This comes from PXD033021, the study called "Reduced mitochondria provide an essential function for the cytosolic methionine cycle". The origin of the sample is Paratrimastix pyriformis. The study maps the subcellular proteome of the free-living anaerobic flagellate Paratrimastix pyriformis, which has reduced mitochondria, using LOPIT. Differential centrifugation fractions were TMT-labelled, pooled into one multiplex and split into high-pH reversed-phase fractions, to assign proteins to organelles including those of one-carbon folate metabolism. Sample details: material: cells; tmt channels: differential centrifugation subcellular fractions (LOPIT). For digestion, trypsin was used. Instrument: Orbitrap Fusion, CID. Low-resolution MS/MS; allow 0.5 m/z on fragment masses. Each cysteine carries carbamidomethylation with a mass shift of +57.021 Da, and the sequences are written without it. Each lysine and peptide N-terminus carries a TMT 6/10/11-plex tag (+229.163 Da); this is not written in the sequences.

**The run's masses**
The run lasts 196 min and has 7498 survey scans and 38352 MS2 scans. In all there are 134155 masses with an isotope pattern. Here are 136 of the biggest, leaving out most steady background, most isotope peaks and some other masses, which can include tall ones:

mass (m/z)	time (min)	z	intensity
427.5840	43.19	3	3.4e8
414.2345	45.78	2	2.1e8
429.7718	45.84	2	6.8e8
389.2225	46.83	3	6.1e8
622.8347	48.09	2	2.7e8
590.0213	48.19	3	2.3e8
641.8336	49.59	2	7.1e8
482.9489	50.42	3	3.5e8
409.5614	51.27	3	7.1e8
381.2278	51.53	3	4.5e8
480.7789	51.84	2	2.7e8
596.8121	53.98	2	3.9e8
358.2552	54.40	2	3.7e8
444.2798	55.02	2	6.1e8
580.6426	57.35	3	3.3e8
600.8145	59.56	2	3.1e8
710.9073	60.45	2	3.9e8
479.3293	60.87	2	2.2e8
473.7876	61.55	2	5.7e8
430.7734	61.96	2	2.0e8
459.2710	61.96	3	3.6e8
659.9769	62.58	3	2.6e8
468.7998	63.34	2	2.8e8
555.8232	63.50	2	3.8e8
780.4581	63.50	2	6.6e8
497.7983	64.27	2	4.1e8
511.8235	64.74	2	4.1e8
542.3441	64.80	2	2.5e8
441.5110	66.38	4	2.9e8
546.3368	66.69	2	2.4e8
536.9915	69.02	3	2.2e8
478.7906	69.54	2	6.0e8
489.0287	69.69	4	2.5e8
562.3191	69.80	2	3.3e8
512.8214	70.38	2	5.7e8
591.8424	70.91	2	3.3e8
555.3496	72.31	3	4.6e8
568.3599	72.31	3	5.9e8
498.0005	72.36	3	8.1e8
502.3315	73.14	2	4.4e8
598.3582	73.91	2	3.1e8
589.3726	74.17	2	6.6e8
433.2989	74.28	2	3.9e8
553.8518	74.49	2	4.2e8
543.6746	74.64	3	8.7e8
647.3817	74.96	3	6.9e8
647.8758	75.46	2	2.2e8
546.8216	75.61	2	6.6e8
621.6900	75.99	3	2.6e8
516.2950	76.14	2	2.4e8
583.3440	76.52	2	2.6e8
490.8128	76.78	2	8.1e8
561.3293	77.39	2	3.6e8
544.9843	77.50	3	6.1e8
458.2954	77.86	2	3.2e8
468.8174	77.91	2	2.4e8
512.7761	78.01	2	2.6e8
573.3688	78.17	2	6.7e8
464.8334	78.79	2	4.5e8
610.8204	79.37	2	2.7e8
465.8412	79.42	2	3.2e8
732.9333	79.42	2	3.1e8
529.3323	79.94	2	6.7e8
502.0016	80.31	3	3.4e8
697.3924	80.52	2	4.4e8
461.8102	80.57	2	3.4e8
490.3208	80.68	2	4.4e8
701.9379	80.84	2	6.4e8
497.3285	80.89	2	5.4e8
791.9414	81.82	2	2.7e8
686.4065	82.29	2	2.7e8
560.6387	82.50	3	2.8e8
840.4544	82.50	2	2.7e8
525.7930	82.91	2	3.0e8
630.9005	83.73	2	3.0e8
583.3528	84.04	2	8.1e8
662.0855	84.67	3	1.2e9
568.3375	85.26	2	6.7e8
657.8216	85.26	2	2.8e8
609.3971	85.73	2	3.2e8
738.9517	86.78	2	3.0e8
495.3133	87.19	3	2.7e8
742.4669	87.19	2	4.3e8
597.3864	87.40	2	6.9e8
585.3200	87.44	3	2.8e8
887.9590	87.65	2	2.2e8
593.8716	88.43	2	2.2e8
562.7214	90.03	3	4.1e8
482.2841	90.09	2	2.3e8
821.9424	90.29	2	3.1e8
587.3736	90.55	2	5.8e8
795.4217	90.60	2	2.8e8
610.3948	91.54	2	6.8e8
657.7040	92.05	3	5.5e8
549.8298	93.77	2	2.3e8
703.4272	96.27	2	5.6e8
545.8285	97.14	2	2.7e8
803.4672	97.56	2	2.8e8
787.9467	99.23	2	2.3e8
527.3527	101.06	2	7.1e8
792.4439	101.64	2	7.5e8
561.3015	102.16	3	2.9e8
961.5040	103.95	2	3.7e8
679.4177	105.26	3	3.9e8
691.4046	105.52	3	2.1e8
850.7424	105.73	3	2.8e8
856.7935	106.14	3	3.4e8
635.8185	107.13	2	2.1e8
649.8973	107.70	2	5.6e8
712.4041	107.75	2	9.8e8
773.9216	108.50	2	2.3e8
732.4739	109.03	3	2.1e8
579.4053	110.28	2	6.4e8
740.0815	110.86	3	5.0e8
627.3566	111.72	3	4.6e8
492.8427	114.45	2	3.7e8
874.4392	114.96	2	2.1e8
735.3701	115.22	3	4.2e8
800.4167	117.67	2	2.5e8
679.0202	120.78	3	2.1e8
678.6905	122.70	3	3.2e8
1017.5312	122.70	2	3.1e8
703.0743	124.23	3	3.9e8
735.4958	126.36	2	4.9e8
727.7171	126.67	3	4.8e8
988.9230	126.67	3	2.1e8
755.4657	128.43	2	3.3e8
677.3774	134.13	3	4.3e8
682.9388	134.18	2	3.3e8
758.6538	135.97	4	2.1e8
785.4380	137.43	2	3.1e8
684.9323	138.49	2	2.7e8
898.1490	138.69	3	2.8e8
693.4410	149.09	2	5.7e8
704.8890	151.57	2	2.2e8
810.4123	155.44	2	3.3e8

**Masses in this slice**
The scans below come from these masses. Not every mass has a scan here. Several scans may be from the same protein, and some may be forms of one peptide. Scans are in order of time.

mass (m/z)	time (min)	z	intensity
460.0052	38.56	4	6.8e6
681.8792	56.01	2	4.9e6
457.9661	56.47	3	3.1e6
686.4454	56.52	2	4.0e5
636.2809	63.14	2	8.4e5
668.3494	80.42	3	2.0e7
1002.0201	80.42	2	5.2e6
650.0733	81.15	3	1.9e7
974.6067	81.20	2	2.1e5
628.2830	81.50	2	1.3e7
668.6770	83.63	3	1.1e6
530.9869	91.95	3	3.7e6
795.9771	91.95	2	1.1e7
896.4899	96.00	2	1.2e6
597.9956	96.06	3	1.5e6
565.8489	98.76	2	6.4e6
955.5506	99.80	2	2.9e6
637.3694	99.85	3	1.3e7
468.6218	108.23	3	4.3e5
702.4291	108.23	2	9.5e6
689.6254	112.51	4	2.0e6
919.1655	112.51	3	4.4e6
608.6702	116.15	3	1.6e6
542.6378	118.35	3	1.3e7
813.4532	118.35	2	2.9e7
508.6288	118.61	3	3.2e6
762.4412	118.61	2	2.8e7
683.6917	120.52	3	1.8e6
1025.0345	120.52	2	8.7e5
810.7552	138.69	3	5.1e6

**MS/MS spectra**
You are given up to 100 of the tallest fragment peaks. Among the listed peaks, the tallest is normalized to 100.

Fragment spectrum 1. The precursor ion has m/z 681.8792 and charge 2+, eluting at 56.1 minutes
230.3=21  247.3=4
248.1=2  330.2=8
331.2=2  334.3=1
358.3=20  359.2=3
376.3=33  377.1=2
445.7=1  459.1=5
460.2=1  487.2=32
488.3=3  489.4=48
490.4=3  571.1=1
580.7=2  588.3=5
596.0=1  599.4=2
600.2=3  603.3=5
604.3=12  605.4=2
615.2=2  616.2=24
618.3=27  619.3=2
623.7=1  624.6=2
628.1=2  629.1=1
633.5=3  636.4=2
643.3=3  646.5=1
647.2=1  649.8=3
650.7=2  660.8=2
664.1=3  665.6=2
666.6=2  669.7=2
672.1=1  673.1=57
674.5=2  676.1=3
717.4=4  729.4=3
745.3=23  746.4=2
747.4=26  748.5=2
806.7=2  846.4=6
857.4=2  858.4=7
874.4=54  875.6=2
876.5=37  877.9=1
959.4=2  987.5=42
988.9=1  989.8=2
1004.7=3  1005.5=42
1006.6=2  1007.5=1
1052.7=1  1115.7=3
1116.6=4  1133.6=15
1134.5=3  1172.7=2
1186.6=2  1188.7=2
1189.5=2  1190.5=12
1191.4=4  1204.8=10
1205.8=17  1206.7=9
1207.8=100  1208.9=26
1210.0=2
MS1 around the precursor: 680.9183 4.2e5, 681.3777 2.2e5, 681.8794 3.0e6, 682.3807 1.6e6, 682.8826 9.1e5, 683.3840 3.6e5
Peak annotations: y1 (376.3), y2 (489.4), y3 (618.3), y4 (747.4), y5 (876.5), y6 (1005.5), b2 (487.2), b3 (616.2), b4 (745.3), b5 (874.4), b6 (987.5), y4-H2O (729.4), y5-H2O (858.4), a1 (330.2), a3 (588.3), a4 (717.4), a5 (846.4), b1 or y1-H2O (358.3), parent-H2O++ (673.1), b2 13C (488.3), y2 13C (490.4), y3 13C (619.3), b4 13C (746.4), y4 13C (748.5), y6 13C (1006.6)
Candidates:
1. QEEEEIK, probability 99%
From: T-complex protein 1 subunit gamma (PAPYR_254, A0ABQ8UV95)

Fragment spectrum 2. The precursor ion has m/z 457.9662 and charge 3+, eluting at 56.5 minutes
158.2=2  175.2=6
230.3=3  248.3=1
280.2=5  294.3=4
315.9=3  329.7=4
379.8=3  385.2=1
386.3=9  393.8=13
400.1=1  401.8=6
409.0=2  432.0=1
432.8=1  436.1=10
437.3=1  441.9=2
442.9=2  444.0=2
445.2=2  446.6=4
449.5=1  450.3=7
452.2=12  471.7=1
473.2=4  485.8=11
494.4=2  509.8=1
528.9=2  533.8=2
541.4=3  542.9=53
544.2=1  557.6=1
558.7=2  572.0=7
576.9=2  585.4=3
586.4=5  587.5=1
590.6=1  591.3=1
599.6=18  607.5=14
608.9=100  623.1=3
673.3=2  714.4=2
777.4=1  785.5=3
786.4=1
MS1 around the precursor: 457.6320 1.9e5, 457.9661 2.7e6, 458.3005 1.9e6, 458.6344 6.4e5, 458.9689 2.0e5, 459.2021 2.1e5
Peak annotations: y1 (175.2), y4 (473.2), y5 (586.4), y7 (785.5), b2++ (329.7), b4++ (450.3), b5++ (485.8), b6++ (542.9), b7++ (599.6), parent-H2O+++ (452.2)
Candidates:
1. KAQLANIR, probability 99%
From: T-complex protein 1 subunit gamma (PAPYR_254, A0ABQ8UV95)

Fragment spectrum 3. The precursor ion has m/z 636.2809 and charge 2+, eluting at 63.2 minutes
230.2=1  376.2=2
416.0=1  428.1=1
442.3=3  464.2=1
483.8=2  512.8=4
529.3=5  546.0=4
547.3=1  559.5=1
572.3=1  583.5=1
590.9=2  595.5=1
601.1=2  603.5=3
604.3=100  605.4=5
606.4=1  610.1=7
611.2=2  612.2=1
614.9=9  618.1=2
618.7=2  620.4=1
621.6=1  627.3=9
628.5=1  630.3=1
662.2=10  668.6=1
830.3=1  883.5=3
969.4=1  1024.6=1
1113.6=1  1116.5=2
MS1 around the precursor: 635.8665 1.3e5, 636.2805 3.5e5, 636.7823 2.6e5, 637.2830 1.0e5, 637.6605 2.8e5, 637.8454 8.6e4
Peak annotations: y4 (610.1), b3 (662.2), b2-H2O (529.3), parent-H2O++ (627.3), y4 13C (611.2)
Candidates:
1. WMDQM(ox)CR, probability 90%
From: T-complex protein 1 subunit gamma (PAPYR_254, A0ABQ8UV95)

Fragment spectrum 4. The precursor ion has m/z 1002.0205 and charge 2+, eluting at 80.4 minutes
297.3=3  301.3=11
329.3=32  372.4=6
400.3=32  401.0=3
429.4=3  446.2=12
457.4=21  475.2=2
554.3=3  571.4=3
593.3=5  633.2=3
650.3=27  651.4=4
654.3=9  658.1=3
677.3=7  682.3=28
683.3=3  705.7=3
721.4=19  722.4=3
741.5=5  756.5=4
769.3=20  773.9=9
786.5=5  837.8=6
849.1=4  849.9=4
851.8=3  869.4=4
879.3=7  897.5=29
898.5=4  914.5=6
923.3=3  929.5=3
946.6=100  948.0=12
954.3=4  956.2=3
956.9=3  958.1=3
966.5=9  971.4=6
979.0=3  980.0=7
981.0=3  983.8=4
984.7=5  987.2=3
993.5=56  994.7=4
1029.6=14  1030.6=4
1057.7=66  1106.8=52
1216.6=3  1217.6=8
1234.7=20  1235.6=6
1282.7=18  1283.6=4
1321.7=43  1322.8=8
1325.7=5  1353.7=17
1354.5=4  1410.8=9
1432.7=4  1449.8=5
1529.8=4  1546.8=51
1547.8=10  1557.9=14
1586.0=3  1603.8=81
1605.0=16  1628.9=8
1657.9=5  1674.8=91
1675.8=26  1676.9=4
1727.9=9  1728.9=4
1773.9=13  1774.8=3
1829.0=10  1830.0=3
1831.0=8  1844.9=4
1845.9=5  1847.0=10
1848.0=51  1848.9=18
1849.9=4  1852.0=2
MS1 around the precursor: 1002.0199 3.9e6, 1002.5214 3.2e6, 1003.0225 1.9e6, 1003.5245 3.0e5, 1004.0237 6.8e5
Peak annotations: y4 (446.2), y5 (593.3), y6 (650.3), y7 (721.4), y9 (946.6), y10 (1106.8), y11 (1234.7), y12 (1321.7), y13 (1449.8), y14 (1546.8), y14++ (773.9), y15 (1603.8), y16 (1674.8), b1 (329.3), b2 (400.3), b3 (457.4), b5 (682.3), b6 (769.3), b7 (897.5), b8 (1057.7), b10 (1282.7), b11 (1353.7), b12 (1410.8), b13 (1557.9), b14 (1628.9), b15 (1727.9), b16 (1829.0), y9-NH3 (929.5), y11-H2O (1216.6), y11-NH3 (1217.6), y13-NH3 (1432.7), y16-NH3 (1657.9), a1 (301.3), a2 (372.4), a6 (741.5), a8 (1029.6), a11 (1325.7), parent-H2O++ (993.5), y6 13C (651.4), b5 13C (683.3), y7 13C (722.4), b7 13C (898.5), y11 13C (1235.6), b10 13C (1283.6), y12 13C (1322.8), b11 13C (1354.5), y14 13C (1547.8), y15 13C (1605.0), y16 13C (1675.8), b15 13C (1728.9), b16 13C (1830.0)
Candidates:
1. VAGPQSQCPQAGFAVTR, probability 99%
From: T-complex protein 1 subunit gamma (PAPYR_254, A0ABQ8UV95)

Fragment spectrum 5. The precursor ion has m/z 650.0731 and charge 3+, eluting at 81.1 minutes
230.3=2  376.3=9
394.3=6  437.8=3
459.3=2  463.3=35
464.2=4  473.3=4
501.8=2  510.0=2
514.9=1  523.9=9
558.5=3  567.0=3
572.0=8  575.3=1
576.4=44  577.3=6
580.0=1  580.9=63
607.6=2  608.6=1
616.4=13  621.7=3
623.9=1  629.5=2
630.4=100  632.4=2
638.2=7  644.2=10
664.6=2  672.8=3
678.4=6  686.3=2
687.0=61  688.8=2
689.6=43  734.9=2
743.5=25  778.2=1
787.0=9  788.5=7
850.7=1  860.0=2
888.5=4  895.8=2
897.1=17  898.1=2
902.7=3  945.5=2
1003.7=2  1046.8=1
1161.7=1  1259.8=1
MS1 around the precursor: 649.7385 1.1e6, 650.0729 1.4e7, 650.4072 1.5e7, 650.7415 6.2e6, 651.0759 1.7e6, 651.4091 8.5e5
Peak annotations: y1 (376.3), y2 (463.3), y3 (576.4), y4 (689.6), y5 (788.5), y6 (902.7), y7 (1003.7), y9 (1161.7), b3++ (394.3), b4++ (437.8), b5 (945.5), b5++ (473.3), b6++ (523.9), b7++ (580.9), b9++ (687.0), b10++ (743.5), b11++ (787.0), b7-H2O++ (572.0), a2 or b8++ (630.4), parent-H2O+++ (644.2), y2 13C (464.2), y3 13C (577.3)
Candidates:
1. KAESATNVILSK, probability 98%
From: T-complex protein 1 subunit gamma (PAPYR_254, A0ABQ8UV95)

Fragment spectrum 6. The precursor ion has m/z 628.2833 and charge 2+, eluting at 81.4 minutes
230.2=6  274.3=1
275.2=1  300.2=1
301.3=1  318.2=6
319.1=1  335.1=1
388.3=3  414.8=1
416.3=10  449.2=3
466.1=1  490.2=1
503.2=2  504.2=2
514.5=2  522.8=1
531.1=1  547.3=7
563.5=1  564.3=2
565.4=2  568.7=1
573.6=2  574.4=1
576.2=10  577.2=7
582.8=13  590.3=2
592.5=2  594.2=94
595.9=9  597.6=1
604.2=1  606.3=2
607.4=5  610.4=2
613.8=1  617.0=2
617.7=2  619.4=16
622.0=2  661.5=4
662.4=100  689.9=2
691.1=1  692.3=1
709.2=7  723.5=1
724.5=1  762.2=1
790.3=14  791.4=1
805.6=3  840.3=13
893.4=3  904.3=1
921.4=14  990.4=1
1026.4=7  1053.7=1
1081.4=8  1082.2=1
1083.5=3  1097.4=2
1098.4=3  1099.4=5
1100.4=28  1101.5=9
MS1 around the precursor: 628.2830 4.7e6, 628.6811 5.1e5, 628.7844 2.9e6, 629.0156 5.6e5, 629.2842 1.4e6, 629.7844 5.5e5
Peak annotations: y4 (594.2), y5 (709.2), y6 (840.3), b1 (416.3), b2 (547.3), b3 (662.4), b4 (790.3), b5 (921.4), b6 (1081.4), y2-NH3 (318.2), y3-NH3 (449.2), y4-H2O (576.2), a1 (388.3), a5 (893.4), parent-H2O++ (619.4), b4 13C (791.4)
Candidates:
1. WMDQMCR, probability 99%
From: T-complex protein 1 subunit gamma (PAPYR_254, A0ABQ8UV95)

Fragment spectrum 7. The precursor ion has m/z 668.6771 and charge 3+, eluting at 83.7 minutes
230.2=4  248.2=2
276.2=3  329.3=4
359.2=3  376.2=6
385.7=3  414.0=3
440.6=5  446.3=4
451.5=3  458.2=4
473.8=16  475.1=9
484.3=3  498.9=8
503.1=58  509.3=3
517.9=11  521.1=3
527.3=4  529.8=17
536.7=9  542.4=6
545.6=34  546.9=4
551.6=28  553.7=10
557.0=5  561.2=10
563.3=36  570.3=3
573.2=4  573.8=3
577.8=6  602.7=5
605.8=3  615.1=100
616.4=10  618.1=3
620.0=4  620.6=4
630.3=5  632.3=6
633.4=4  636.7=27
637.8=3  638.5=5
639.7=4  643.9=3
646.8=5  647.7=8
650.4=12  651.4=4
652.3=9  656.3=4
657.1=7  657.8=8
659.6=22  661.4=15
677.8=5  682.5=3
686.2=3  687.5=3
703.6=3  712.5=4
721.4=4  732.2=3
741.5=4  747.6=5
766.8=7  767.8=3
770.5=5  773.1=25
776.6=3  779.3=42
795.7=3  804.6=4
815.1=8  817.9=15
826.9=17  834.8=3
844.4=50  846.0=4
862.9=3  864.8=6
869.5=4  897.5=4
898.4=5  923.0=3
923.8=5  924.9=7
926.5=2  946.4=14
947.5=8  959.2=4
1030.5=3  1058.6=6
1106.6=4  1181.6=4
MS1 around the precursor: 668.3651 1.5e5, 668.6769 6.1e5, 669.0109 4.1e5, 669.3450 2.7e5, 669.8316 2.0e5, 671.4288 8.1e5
Against scan 4, this peptide measures about 0.98 Da heavier. Recurring here: scan 4's b1, y4, y6, y7, y9 and y10.
Peak annotations: y2 (276.2), y4 (446.3), y6 (650.4), y7 (721.4), y9 (946.4), y9++ (473.8), y10 (1106.6), y10++ (553.7), y12++ (661.4), b1 (329.3), b6 (770.5), b7 (898.4), b8 (1058.6), b8++ (529.8), y12-H2O++ (652.3), y6 13C (651.4), y9 13C (947.5)
Candidates:
1. VAGPQ(deam)SQCPQAGFAVTR, probability 55%
2. VAGPQSQ(deam)CPQAGFAVTR, probability 10%
From: T-complex protein 1 subunit gamma (PAPYR_254, A0ABQ8UV95), if the peptide is right

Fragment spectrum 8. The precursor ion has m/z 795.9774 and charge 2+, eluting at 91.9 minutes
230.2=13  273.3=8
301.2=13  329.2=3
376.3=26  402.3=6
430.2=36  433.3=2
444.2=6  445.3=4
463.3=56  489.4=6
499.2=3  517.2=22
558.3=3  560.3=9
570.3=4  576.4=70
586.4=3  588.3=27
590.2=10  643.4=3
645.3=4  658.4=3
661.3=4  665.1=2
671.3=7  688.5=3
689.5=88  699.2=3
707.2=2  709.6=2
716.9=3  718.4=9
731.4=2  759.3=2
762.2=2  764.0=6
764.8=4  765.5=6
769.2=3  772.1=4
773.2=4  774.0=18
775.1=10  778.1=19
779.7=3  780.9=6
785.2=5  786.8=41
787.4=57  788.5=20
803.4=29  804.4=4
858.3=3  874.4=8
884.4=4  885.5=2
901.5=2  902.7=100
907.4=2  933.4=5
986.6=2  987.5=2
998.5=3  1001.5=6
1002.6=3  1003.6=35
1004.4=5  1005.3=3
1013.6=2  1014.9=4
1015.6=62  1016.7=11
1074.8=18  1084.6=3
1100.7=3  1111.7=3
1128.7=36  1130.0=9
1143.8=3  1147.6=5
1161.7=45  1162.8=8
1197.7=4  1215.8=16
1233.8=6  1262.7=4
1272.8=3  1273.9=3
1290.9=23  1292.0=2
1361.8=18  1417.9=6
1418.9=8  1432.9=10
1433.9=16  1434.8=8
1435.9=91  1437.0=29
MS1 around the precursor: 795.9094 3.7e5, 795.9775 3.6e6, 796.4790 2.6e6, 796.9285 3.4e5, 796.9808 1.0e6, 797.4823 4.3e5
Against scan 5, the neutral mass is about 357.26 Da lighter. Shared peaks include that scan's y1, y2, y3, y4, y6, y7 and y9. Moved by the same mass: scan 5's b5 to 588.3 (b4 here).
Peak annotations: y1 (376.3), y2 (463.3), y3 (576.4), y4 (689.5), y6 (902.7), y7 (1003.6), y8 (1074.8), y9 (1161.7), y10 (1290.9), b1 (301.2), b2 (430.2), b3 (517.2), b4 (588.3), b6 (803.4), b8 (1015.6), b9 (1128.7), b10 (1215.8), y3-H2O (558.3), y7-NH3 (986.6), y9-H2O (1143.8), y10-H2O (1272.8), b3-H2O (499.2), b4-H2O (570.3), b8-NH3 (998.5), b9-NH3 (1111.7), b10-H2O (1197.7), a1 (273.3), a2 (402.3), a3 (489.4), a4 (560.3), a7 (874.4), a9 (1100.7), parent-H2O++ (787.4), b6 13C (804.4), b8 13C (1016.7), y9 13C (1162.8), y10-H2O 13C (1273.9), y10 13C (1292.0)
Candidates:
1. AESATNVILSK, probability 99%
From: T-complex protein 1 subunit gamma (PAPYR_254, A0ABQ8UV95)

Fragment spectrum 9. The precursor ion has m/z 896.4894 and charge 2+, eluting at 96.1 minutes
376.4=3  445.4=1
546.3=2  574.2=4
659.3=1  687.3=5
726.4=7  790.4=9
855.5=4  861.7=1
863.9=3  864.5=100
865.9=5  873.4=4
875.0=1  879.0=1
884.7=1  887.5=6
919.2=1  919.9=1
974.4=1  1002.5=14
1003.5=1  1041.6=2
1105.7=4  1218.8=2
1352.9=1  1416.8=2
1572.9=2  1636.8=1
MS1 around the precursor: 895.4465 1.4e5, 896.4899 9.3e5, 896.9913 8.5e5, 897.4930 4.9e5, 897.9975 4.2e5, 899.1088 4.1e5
Peak annotations: y1 (376.4), y5 (790.4), y7 (1105.7), b3 (574.2), b4 (687.3), b5 (873.4), b6 (1002.5), b10 (1416.8), b5-H2O (855.5), parent-H2O++ (887.5), b6 13C (1003.5)
Candidates:
1. SQEIWEPM(ox)AVK, probability 99%
From: T-complex protein 1 subunit gamma (PAPYR_254, A0ABQ8UV95)

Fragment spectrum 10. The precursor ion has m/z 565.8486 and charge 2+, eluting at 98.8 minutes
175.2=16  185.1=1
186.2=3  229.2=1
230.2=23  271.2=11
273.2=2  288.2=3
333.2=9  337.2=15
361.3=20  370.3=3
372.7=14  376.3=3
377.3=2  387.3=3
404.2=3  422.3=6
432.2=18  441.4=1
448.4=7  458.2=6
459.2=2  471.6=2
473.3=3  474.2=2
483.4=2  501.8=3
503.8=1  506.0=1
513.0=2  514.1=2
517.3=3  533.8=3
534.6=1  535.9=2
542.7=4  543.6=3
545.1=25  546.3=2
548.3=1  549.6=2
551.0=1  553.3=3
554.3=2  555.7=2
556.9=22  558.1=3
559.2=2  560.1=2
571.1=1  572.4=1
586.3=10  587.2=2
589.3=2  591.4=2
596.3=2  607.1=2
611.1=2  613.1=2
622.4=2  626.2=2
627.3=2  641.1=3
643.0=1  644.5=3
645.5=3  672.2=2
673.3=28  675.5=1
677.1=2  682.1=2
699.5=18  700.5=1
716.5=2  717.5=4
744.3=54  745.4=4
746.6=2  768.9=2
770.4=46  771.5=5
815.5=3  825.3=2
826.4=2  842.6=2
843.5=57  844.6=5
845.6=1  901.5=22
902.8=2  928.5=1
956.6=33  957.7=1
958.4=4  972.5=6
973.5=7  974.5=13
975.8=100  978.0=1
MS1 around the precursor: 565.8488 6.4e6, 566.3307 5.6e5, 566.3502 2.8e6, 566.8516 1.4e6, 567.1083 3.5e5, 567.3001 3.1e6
Peak annotations: y1 (175.2), y2 (288.2), y3 (387.3), y4 (458.2), y5 (586.3), y6 (699.5), y7 (770.4), b1 (361.3), b2 (432.2), b3 (545.1), b4 (673.3), b5 (744.3), b6 (843.5), b7 (956.6), y2-NH3 (271.2), a1 (333.2), a2 (404.2), a3 (517.3), a6 (815.5), parent-H2O++ (556.9), y4 13C (459.2), b3 13C (546.3), y5 13C (587.2), y6 13C (700.5), b5 13C (745.4), y7 13C (771.5), b6 13C (844.6), b7 13C (957.7)
Candidates:
1. MALQAVLR, probability 99%
From: T-complex protein 1 subunit gamma (PAPYR_254, A0ABQ8UV95)

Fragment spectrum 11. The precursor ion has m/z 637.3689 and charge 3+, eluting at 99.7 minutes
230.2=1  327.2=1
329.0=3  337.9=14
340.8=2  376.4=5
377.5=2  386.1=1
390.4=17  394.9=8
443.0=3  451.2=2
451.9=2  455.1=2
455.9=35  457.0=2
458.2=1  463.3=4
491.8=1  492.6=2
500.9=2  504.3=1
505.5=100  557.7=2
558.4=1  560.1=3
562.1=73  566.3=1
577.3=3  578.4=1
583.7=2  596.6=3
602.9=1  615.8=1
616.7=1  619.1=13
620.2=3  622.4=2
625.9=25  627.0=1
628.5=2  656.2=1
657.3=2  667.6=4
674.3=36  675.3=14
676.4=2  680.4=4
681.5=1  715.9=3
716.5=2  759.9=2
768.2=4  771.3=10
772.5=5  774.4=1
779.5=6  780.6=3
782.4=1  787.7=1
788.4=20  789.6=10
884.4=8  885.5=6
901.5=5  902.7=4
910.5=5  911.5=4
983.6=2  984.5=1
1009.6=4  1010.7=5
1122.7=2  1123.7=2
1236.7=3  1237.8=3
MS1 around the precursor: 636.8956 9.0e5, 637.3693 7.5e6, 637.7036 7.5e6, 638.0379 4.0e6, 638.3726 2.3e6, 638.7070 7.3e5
Peak annotations: y1 (376.4), y2 (463.3), y3 (577.3), y4 (674.3), y4++ (337.9), y5 (788.4), y5++ (394.9), y6 (901.5), b5 (680.4), b6 (779.5), b6++ (390.4), b7 (910.5), b7++ (455.9), b8 (1009.6), b8++ (505.5), b9 (1122.7), b9++ (562.1), b10 (1236.7), b10++ (619.1), b11++ (667.6), y5-NH3 (771.3), y6-NH3 (884.4), y1 13C (377.5), y3 13C (578.4), y4 13C (675.3), b5 13C (681.5), y5-NH3 13C (772.5), b6 13C (780.6), y5 13C (789.6), y6-NH3 13C (885.5), y6 13C (902.7), b7 13C (911.5)
Candidates:
1. GPAPQVMVLNPNSK, probability 99%
From: T-complex protein 1 subunit gamma (PAPYR_254, A0ABQ8UV95)

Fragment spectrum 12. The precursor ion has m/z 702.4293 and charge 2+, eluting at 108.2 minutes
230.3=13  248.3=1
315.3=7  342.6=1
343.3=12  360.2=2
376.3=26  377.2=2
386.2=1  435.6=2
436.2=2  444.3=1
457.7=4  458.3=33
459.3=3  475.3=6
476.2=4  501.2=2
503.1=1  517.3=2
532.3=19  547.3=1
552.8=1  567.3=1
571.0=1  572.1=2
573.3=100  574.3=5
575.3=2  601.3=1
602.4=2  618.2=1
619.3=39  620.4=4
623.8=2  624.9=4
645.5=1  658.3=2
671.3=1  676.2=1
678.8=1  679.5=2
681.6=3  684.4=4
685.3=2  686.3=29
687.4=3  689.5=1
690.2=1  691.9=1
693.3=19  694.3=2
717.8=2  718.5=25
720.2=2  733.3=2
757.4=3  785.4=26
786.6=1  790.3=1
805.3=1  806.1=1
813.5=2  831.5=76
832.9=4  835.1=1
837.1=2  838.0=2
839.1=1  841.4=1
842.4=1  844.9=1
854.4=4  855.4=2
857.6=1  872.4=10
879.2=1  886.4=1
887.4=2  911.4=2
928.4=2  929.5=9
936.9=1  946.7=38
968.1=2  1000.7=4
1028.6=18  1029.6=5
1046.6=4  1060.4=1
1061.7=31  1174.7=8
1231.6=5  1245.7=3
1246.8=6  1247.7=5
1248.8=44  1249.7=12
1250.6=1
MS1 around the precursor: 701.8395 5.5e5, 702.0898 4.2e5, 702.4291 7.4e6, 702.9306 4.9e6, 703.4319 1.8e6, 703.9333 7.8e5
Peak annotations: y1 (376.3), y2 (475.3), y3 (532.3), y4 (619.3), y5 (718.5), y6 (831.5), y7 (946.7), y8 (1061.7), b1 (343.3), b2 (458.3), b3 (573.3), b4 (686.3), b5 (785.4), b6 (872.4), b7 (929.5), b8 (1028.6), b6-H2O (854.4), b7-H2O (911.4), a1 (315.3), a5 (757.4), parent-H2O++ (693.3), y1 13C (377.2), b2 13C (459.3), b3 13C (574.3), y4 13C (620.4), b4 13C (687.4), b5 13C (786.6), b6-H2O 13C (855.4), b8 13C (1029.6)
Candidates:
1. IDDIVSGVK, probability 99%
From: T-complex protein 1 subunit gamma (PAPYR_254, A0ABQ8UV95)

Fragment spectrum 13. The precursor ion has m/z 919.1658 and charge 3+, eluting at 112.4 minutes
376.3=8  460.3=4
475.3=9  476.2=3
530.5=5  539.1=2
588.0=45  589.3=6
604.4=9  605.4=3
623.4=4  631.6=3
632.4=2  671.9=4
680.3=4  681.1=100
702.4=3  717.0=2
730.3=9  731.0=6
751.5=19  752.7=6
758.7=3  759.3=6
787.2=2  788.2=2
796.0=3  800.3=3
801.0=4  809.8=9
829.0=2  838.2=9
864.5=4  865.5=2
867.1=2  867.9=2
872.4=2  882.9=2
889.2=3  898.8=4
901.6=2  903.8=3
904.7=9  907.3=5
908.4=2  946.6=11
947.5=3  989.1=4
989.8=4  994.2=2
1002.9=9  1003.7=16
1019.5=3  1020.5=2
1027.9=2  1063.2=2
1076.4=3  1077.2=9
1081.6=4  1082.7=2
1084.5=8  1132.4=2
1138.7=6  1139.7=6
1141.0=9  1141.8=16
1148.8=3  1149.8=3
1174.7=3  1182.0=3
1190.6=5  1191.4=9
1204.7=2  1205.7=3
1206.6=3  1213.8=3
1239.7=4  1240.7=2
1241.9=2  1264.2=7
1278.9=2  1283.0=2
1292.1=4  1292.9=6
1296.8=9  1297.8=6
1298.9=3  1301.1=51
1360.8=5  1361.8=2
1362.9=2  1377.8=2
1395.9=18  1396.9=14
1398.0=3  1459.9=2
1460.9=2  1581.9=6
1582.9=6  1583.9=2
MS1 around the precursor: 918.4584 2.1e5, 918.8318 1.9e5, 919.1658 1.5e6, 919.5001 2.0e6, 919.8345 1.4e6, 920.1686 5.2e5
Peak annotations: y1 (376.3), y2 (475.3), y3 (604.4), y4 (751.5), y5 (864.5), y7 (1081.6), y8 (1138.7), y9 (1239.7), y10 (1296.8), y11 (1395.9), y13 (1581.9), y16++ (1084.5), y17++ (1148.8), b2 (460.3), b3 (589.3), b4 (702.4), b6 (1174.7), b6++ (588.0), b7++ (623.4), b8 (1360.8), b8++ (681.1), b9 (1459.9), b9++ (730.3), b12++ (838.2), b14++ (946.6), b15++ (1002.9), b17++ (1141.0), b18++ (1190.6), y2 13C (476.2), y3 13C (605.4), y5 13C (865.5), y7 13C (1082.7), y9 13C (1240.7), y10 13C (1297.8), b8 13C (1361.8), y11 13C (1396.9), b9 13C (1460.9), y13 13C (1582.9)
Candidates:
1. TEELKDADVGTGCGLFEVK, probability 99%
From: T-complex protein 1 subunit gamma (PAPYR_254, A0ABQ8UV95)

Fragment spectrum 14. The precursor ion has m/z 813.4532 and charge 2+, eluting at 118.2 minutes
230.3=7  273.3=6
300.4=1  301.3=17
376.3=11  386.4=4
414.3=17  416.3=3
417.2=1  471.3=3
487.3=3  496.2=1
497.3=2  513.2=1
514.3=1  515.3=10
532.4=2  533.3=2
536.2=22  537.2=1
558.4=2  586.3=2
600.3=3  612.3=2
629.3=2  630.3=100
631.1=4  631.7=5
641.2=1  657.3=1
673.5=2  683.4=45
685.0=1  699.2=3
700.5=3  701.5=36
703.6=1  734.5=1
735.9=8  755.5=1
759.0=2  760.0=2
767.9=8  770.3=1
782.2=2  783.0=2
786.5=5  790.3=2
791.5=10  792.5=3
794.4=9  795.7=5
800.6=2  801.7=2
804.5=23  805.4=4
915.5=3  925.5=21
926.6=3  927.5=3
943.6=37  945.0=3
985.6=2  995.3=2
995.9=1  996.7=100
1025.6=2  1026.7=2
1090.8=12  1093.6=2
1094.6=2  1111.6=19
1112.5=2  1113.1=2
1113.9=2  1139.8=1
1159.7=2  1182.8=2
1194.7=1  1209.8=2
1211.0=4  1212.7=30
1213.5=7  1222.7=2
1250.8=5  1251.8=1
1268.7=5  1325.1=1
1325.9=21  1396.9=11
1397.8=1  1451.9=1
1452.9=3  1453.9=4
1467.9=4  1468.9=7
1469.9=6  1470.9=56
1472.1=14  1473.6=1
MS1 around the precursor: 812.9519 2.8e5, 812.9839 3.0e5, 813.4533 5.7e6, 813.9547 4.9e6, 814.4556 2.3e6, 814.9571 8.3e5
Peak annotations: y1 (376.3), y2 (536.2), y3 (683.4), y5 (925.5), y6 (996.7), y7 (1111.6), y8 (1212.7), y9 (1325.9), b1 (301.3), b2 (414.3), b3 (515.3), b4 (630.3), b5 (701.5), b7 (943.6), b8 (1090.8), b9 (1250.8), y4-H2O (794.4), y7-H2O (1093.6), b4-H2O (612.3), a1 (273.3), a2 (386.4), a3 (487.3), a5 (673.5), a6 (786.5), a7 (915.5), a9 (1222.7), parent-H2O++ (804.5), y2 13C (537.2), y5 13C (926.6), y7 13C (1112.5), y8 13C (1213.5), b9 13C (1251.8)
Candidates:
1. ALTDALEFCK, probability 99%
From: T-complex protein 1 subunit gamma (PAPYR_254, A0ABQ8UV95)

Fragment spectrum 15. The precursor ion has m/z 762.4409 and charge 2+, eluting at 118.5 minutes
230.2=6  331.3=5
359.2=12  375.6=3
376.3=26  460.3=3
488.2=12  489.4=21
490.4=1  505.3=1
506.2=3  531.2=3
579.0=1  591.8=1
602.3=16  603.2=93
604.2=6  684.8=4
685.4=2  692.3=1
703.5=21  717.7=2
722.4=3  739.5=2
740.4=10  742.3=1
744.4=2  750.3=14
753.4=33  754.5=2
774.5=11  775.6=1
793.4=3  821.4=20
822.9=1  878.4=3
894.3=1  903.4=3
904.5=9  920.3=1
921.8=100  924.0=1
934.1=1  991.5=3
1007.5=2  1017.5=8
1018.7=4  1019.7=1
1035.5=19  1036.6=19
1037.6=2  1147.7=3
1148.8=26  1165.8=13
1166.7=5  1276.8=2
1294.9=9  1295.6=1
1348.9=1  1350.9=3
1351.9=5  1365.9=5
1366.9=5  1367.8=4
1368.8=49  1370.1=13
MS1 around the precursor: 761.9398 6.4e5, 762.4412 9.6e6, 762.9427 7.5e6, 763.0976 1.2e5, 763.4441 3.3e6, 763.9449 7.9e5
Peak annotations: y1 (376.3), y2 (489.4), y3 (602.3), y4 (703.5), y5 (774.5), y6 (921.8), y7 (1036.6), y8 (1165.8), b1 (359.2), b2 (488.2), b3 (603.2), b4 (750.3), b5 (821.4), b7 (1035.5), y4-H2O (685.4), y6-H2O (903.4), y8-H2O (1147.7), b7-H2O (1017.5), a1 (331.3), a2 (460.3), a4 (722.4), a5 (793.4), a7 (1007.5), b6-H2O or y6-NH3 (904.5), b8 or y8-NH3 (1148.8), parent-H2O++ (753.4), y2 13C (490.4), b3 13C (604.2), y5 13C (775.6), y7 13C (1037.6), y8 13C (1166.7)
Candidates:
1. EEDFATLLK, probability 99%
From: T-complex protein 1 subunit gamma (PAPYR_254, A0ABQ8UV95)

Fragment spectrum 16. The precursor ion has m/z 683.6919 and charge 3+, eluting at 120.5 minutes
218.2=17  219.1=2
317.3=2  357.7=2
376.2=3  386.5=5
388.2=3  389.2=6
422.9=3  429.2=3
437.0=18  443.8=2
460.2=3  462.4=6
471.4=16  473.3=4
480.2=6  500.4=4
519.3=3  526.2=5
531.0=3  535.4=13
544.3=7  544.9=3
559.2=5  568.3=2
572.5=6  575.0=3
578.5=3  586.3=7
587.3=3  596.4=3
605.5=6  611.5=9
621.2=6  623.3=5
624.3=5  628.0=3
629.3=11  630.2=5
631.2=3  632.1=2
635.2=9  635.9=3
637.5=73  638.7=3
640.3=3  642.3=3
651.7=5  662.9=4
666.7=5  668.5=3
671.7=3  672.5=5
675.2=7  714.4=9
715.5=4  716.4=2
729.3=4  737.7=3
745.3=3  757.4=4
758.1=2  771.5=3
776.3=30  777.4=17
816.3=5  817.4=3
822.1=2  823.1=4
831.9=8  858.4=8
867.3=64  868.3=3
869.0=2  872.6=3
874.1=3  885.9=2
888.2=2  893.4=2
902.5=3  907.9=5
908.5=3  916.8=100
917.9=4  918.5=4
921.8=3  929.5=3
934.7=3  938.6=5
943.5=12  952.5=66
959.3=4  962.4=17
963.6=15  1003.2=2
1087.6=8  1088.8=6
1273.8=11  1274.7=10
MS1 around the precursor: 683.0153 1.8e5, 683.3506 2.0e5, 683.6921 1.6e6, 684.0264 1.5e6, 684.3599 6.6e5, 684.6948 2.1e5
Peak annotations: y2 (218.2), y4 (388.2), y7 (776.3), y8 (962.4), b3 (473.3), b4 (586.3), b5 (714.4), b6 (771.5), b7++ (437.0), b9 (1087.6), b10 (1273.8), b10++ (637.5), b13++ (831.9), b14++ (867.3), b15++ (916.8), b16++ (952.5), b4-H2O (568.3), b8-H2O++ (471.4), b9-H2O++ (535.4), b14-H2O++ or b14-NH3++ (858.4), b4 13C (587.3), b5 13C (715.5), y7 13C (777.4), b9 13C (1088.8), b10 13C (1274.7)
Candidates:
1. AATIQGTSQWPYQAVAQ, probability 90%
From: T-complex protein 1 subunit gamma (PAPYR_254, A0ABQ8UV95)

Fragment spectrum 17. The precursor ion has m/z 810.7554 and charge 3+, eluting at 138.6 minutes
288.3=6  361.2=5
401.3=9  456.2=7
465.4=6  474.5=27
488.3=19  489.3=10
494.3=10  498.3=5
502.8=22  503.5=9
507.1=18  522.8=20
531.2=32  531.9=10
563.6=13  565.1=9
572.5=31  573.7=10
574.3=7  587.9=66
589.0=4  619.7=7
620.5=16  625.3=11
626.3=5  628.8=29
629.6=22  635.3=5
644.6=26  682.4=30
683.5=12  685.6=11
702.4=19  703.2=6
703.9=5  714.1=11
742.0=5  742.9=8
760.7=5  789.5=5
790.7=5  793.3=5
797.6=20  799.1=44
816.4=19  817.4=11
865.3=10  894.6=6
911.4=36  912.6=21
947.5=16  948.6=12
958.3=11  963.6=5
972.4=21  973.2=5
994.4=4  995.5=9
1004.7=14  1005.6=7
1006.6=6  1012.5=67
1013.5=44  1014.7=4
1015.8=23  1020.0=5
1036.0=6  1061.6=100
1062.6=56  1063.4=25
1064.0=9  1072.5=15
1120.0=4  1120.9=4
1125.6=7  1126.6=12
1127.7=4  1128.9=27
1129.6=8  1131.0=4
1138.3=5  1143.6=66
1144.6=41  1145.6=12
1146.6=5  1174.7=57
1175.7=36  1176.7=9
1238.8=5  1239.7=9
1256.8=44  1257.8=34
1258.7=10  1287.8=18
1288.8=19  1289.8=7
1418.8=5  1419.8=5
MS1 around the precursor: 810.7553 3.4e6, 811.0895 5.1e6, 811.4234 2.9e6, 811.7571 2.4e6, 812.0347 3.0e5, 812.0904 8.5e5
Peak annotations: y2 (288.3), y3 (401.3), y4 (488.3), y5 (625.3), y6 (682.4), y7 (797.6), y8 (911.4), y9 (1012.5), y9++ (507.1), y10 (1143.6), y10++ (572.5), y11 (1256.8), y11++ (628.8), y12++ (685.6), y13++ (714.1), y16++ (865.3), b1 (361.2), b4 (702.4), b5 (816.4), b6 (947.5), b7 (1004.7), b8 (1061.6), b9 (1174.7), b10 (1287.8), b10++ (644.6), b11 (1418.8), b12++ (760.7), b16++ (972.4), b17++ (1015.8), b18++ (1072.5), b19++ (1128.9), y9-NH3 (995.5), y10-H2O (1125.6), b10-H2O++ (635.3), b2 or b6++ (474.5), y5 13C (626.3), y6 13C (683.5), b4 13C (703.2), y8 13C (912.6), b6 13C (948.6), b7 13C (1005.6), y9 13C (1013.5), b8 13C (1062.6), y10 13C (1144.6), b9 13C (1175.7), y11 13C (1257.8), b11 13C (1419.8)
Candidates:
1. MLIDNMGGILMTNDGHSILR, probability 99%
From: T-complex protein 1 subunit gamma (PAPYR_254, A0ABQ8UV95)

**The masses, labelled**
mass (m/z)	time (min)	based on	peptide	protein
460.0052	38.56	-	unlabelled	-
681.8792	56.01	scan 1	QEEEEIK	T-complex protein 1 subunit gamma (A0ABQ8UV95)
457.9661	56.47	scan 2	KAQLANIR	T-complex protein 1 subunit gamma (A0ABQ8UV95)
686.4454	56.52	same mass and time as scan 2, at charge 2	KAQLANIR	T-complex protein 1 subunit gamma (A0ABQ8UV95)
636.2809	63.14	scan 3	WMDQM(ox)CR	T-complex protein 1 subunit gamma (A0ABQ8UV95)
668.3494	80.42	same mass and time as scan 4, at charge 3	VAGPQSQCPQAGFAVTR	T-complex protein 1 subunit gamma (A0ABQ8UV95)
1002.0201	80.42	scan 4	VAGPQSQCPQAGFAVTR	T-complex protein 1 subunit gamma (A0ABQ8UV95)
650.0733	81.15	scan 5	KAESATNVILSK	T-complex protein 1 subunit gamma (A0ABQ8UV95)
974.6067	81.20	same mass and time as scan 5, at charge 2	KAESATNVILSK	T-complex protein 1 subunit gamma (A0ABQ8UV95)
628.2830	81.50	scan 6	WMDQMCR	T-complex protein 1 subunit gamma (A0ABQ8UV95)
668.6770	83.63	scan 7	VAGPQ(deam)SQCPQAGFAVTR (uncertain)	T-complex protein 1 subunit gamma (A0ABQ8UV95), if the peptide is right
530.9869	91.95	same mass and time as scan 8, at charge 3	AESATNVILSK	T-complex protein 1 subunit gamma (A0ABQ8UV95)
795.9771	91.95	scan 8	AESATNVILSK	T-complex protein 1 subunit gamma (A0ABQ8UV95)
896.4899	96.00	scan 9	SQEIWEPM(ox)AVK	T-complex protein 1 subunit gamma (A0ABQ8UV95)
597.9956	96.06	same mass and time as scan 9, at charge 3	SQEIWEPM(ox)AVK	T-complex protein 1 subunit gamma (A0ABQ8UV95)
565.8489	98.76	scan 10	MALQAVLR	T-complex protein 1 subunit gamma (A0ABQ8UV95)
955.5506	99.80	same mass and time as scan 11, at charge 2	GPAPQVMVLNPNSK	T-complex protein 1 subunit gamma (A0ABQ8UV95)
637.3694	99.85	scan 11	GPAPQVMVLNPNSK	T-complex protein 1 subunit gamma (A0ABQ8UV95)
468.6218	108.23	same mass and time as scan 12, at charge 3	IDDIVSGVK	T-complex protein 1 subunit gamma (A0ABQ8UV95)
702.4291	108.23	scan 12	IDDIVSGVK	T-complex protein 1 subunit gamma (A0ABQ8UV95)
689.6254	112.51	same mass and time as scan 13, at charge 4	TEELKDADVGTGCGLFEVK	T-complex protein 1 subunit gamma (A0ABQ8UV95)
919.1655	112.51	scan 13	TEELKDADVGTGCGLFEVK	T-complex protein 1 subunit gamma (A0ABQ8UV95)
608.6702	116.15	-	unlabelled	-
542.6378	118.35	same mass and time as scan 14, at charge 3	ALTDALEFCK	T-complex protein 1 subunit gamma (A0ABQ8UV95)
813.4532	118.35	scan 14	ALTDALEFCK	T-complex protein 1 subunit gamma (A0ABQ8UV95)
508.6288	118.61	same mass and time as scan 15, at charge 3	EEDFATLLK	T-complex protein 1 subunit gamma (A0ABQ8UV95)
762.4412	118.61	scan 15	EEDFATLLK	T-complex protein 1 subunit gamma (A0ABQ8UV95)
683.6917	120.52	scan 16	AATIQGTSQWPYQAVAQ	T-complex protein 1 subunit gamma (A0ABQ8UV95)
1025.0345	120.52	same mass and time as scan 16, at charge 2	AATIQGTSQWPYQAVAQ	T-complex protein 1 subunit gamma (A0ABQ8UV95)
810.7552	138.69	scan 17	MLIDNMGGILMTNDGHSILR	T-complex protein 1 subunit gamma (A0ABQ8UV95)

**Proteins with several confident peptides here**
- Scans 1, 2, 3, 4, 5, 6, 8, 9, 10, 11, 12, 13, 14, 15, 16 and 17: 15 peptides of T-complex protein 1 subunit gamma (PAPYR_254, A0ABQ8UV95). These scans cover residues 4-17, 23-30, 51-70, 131-140, 170-201, 260-287, 346-364, 437-453, 507-517 and 534-542 of its 564 residues. Scan 7 may belong here too.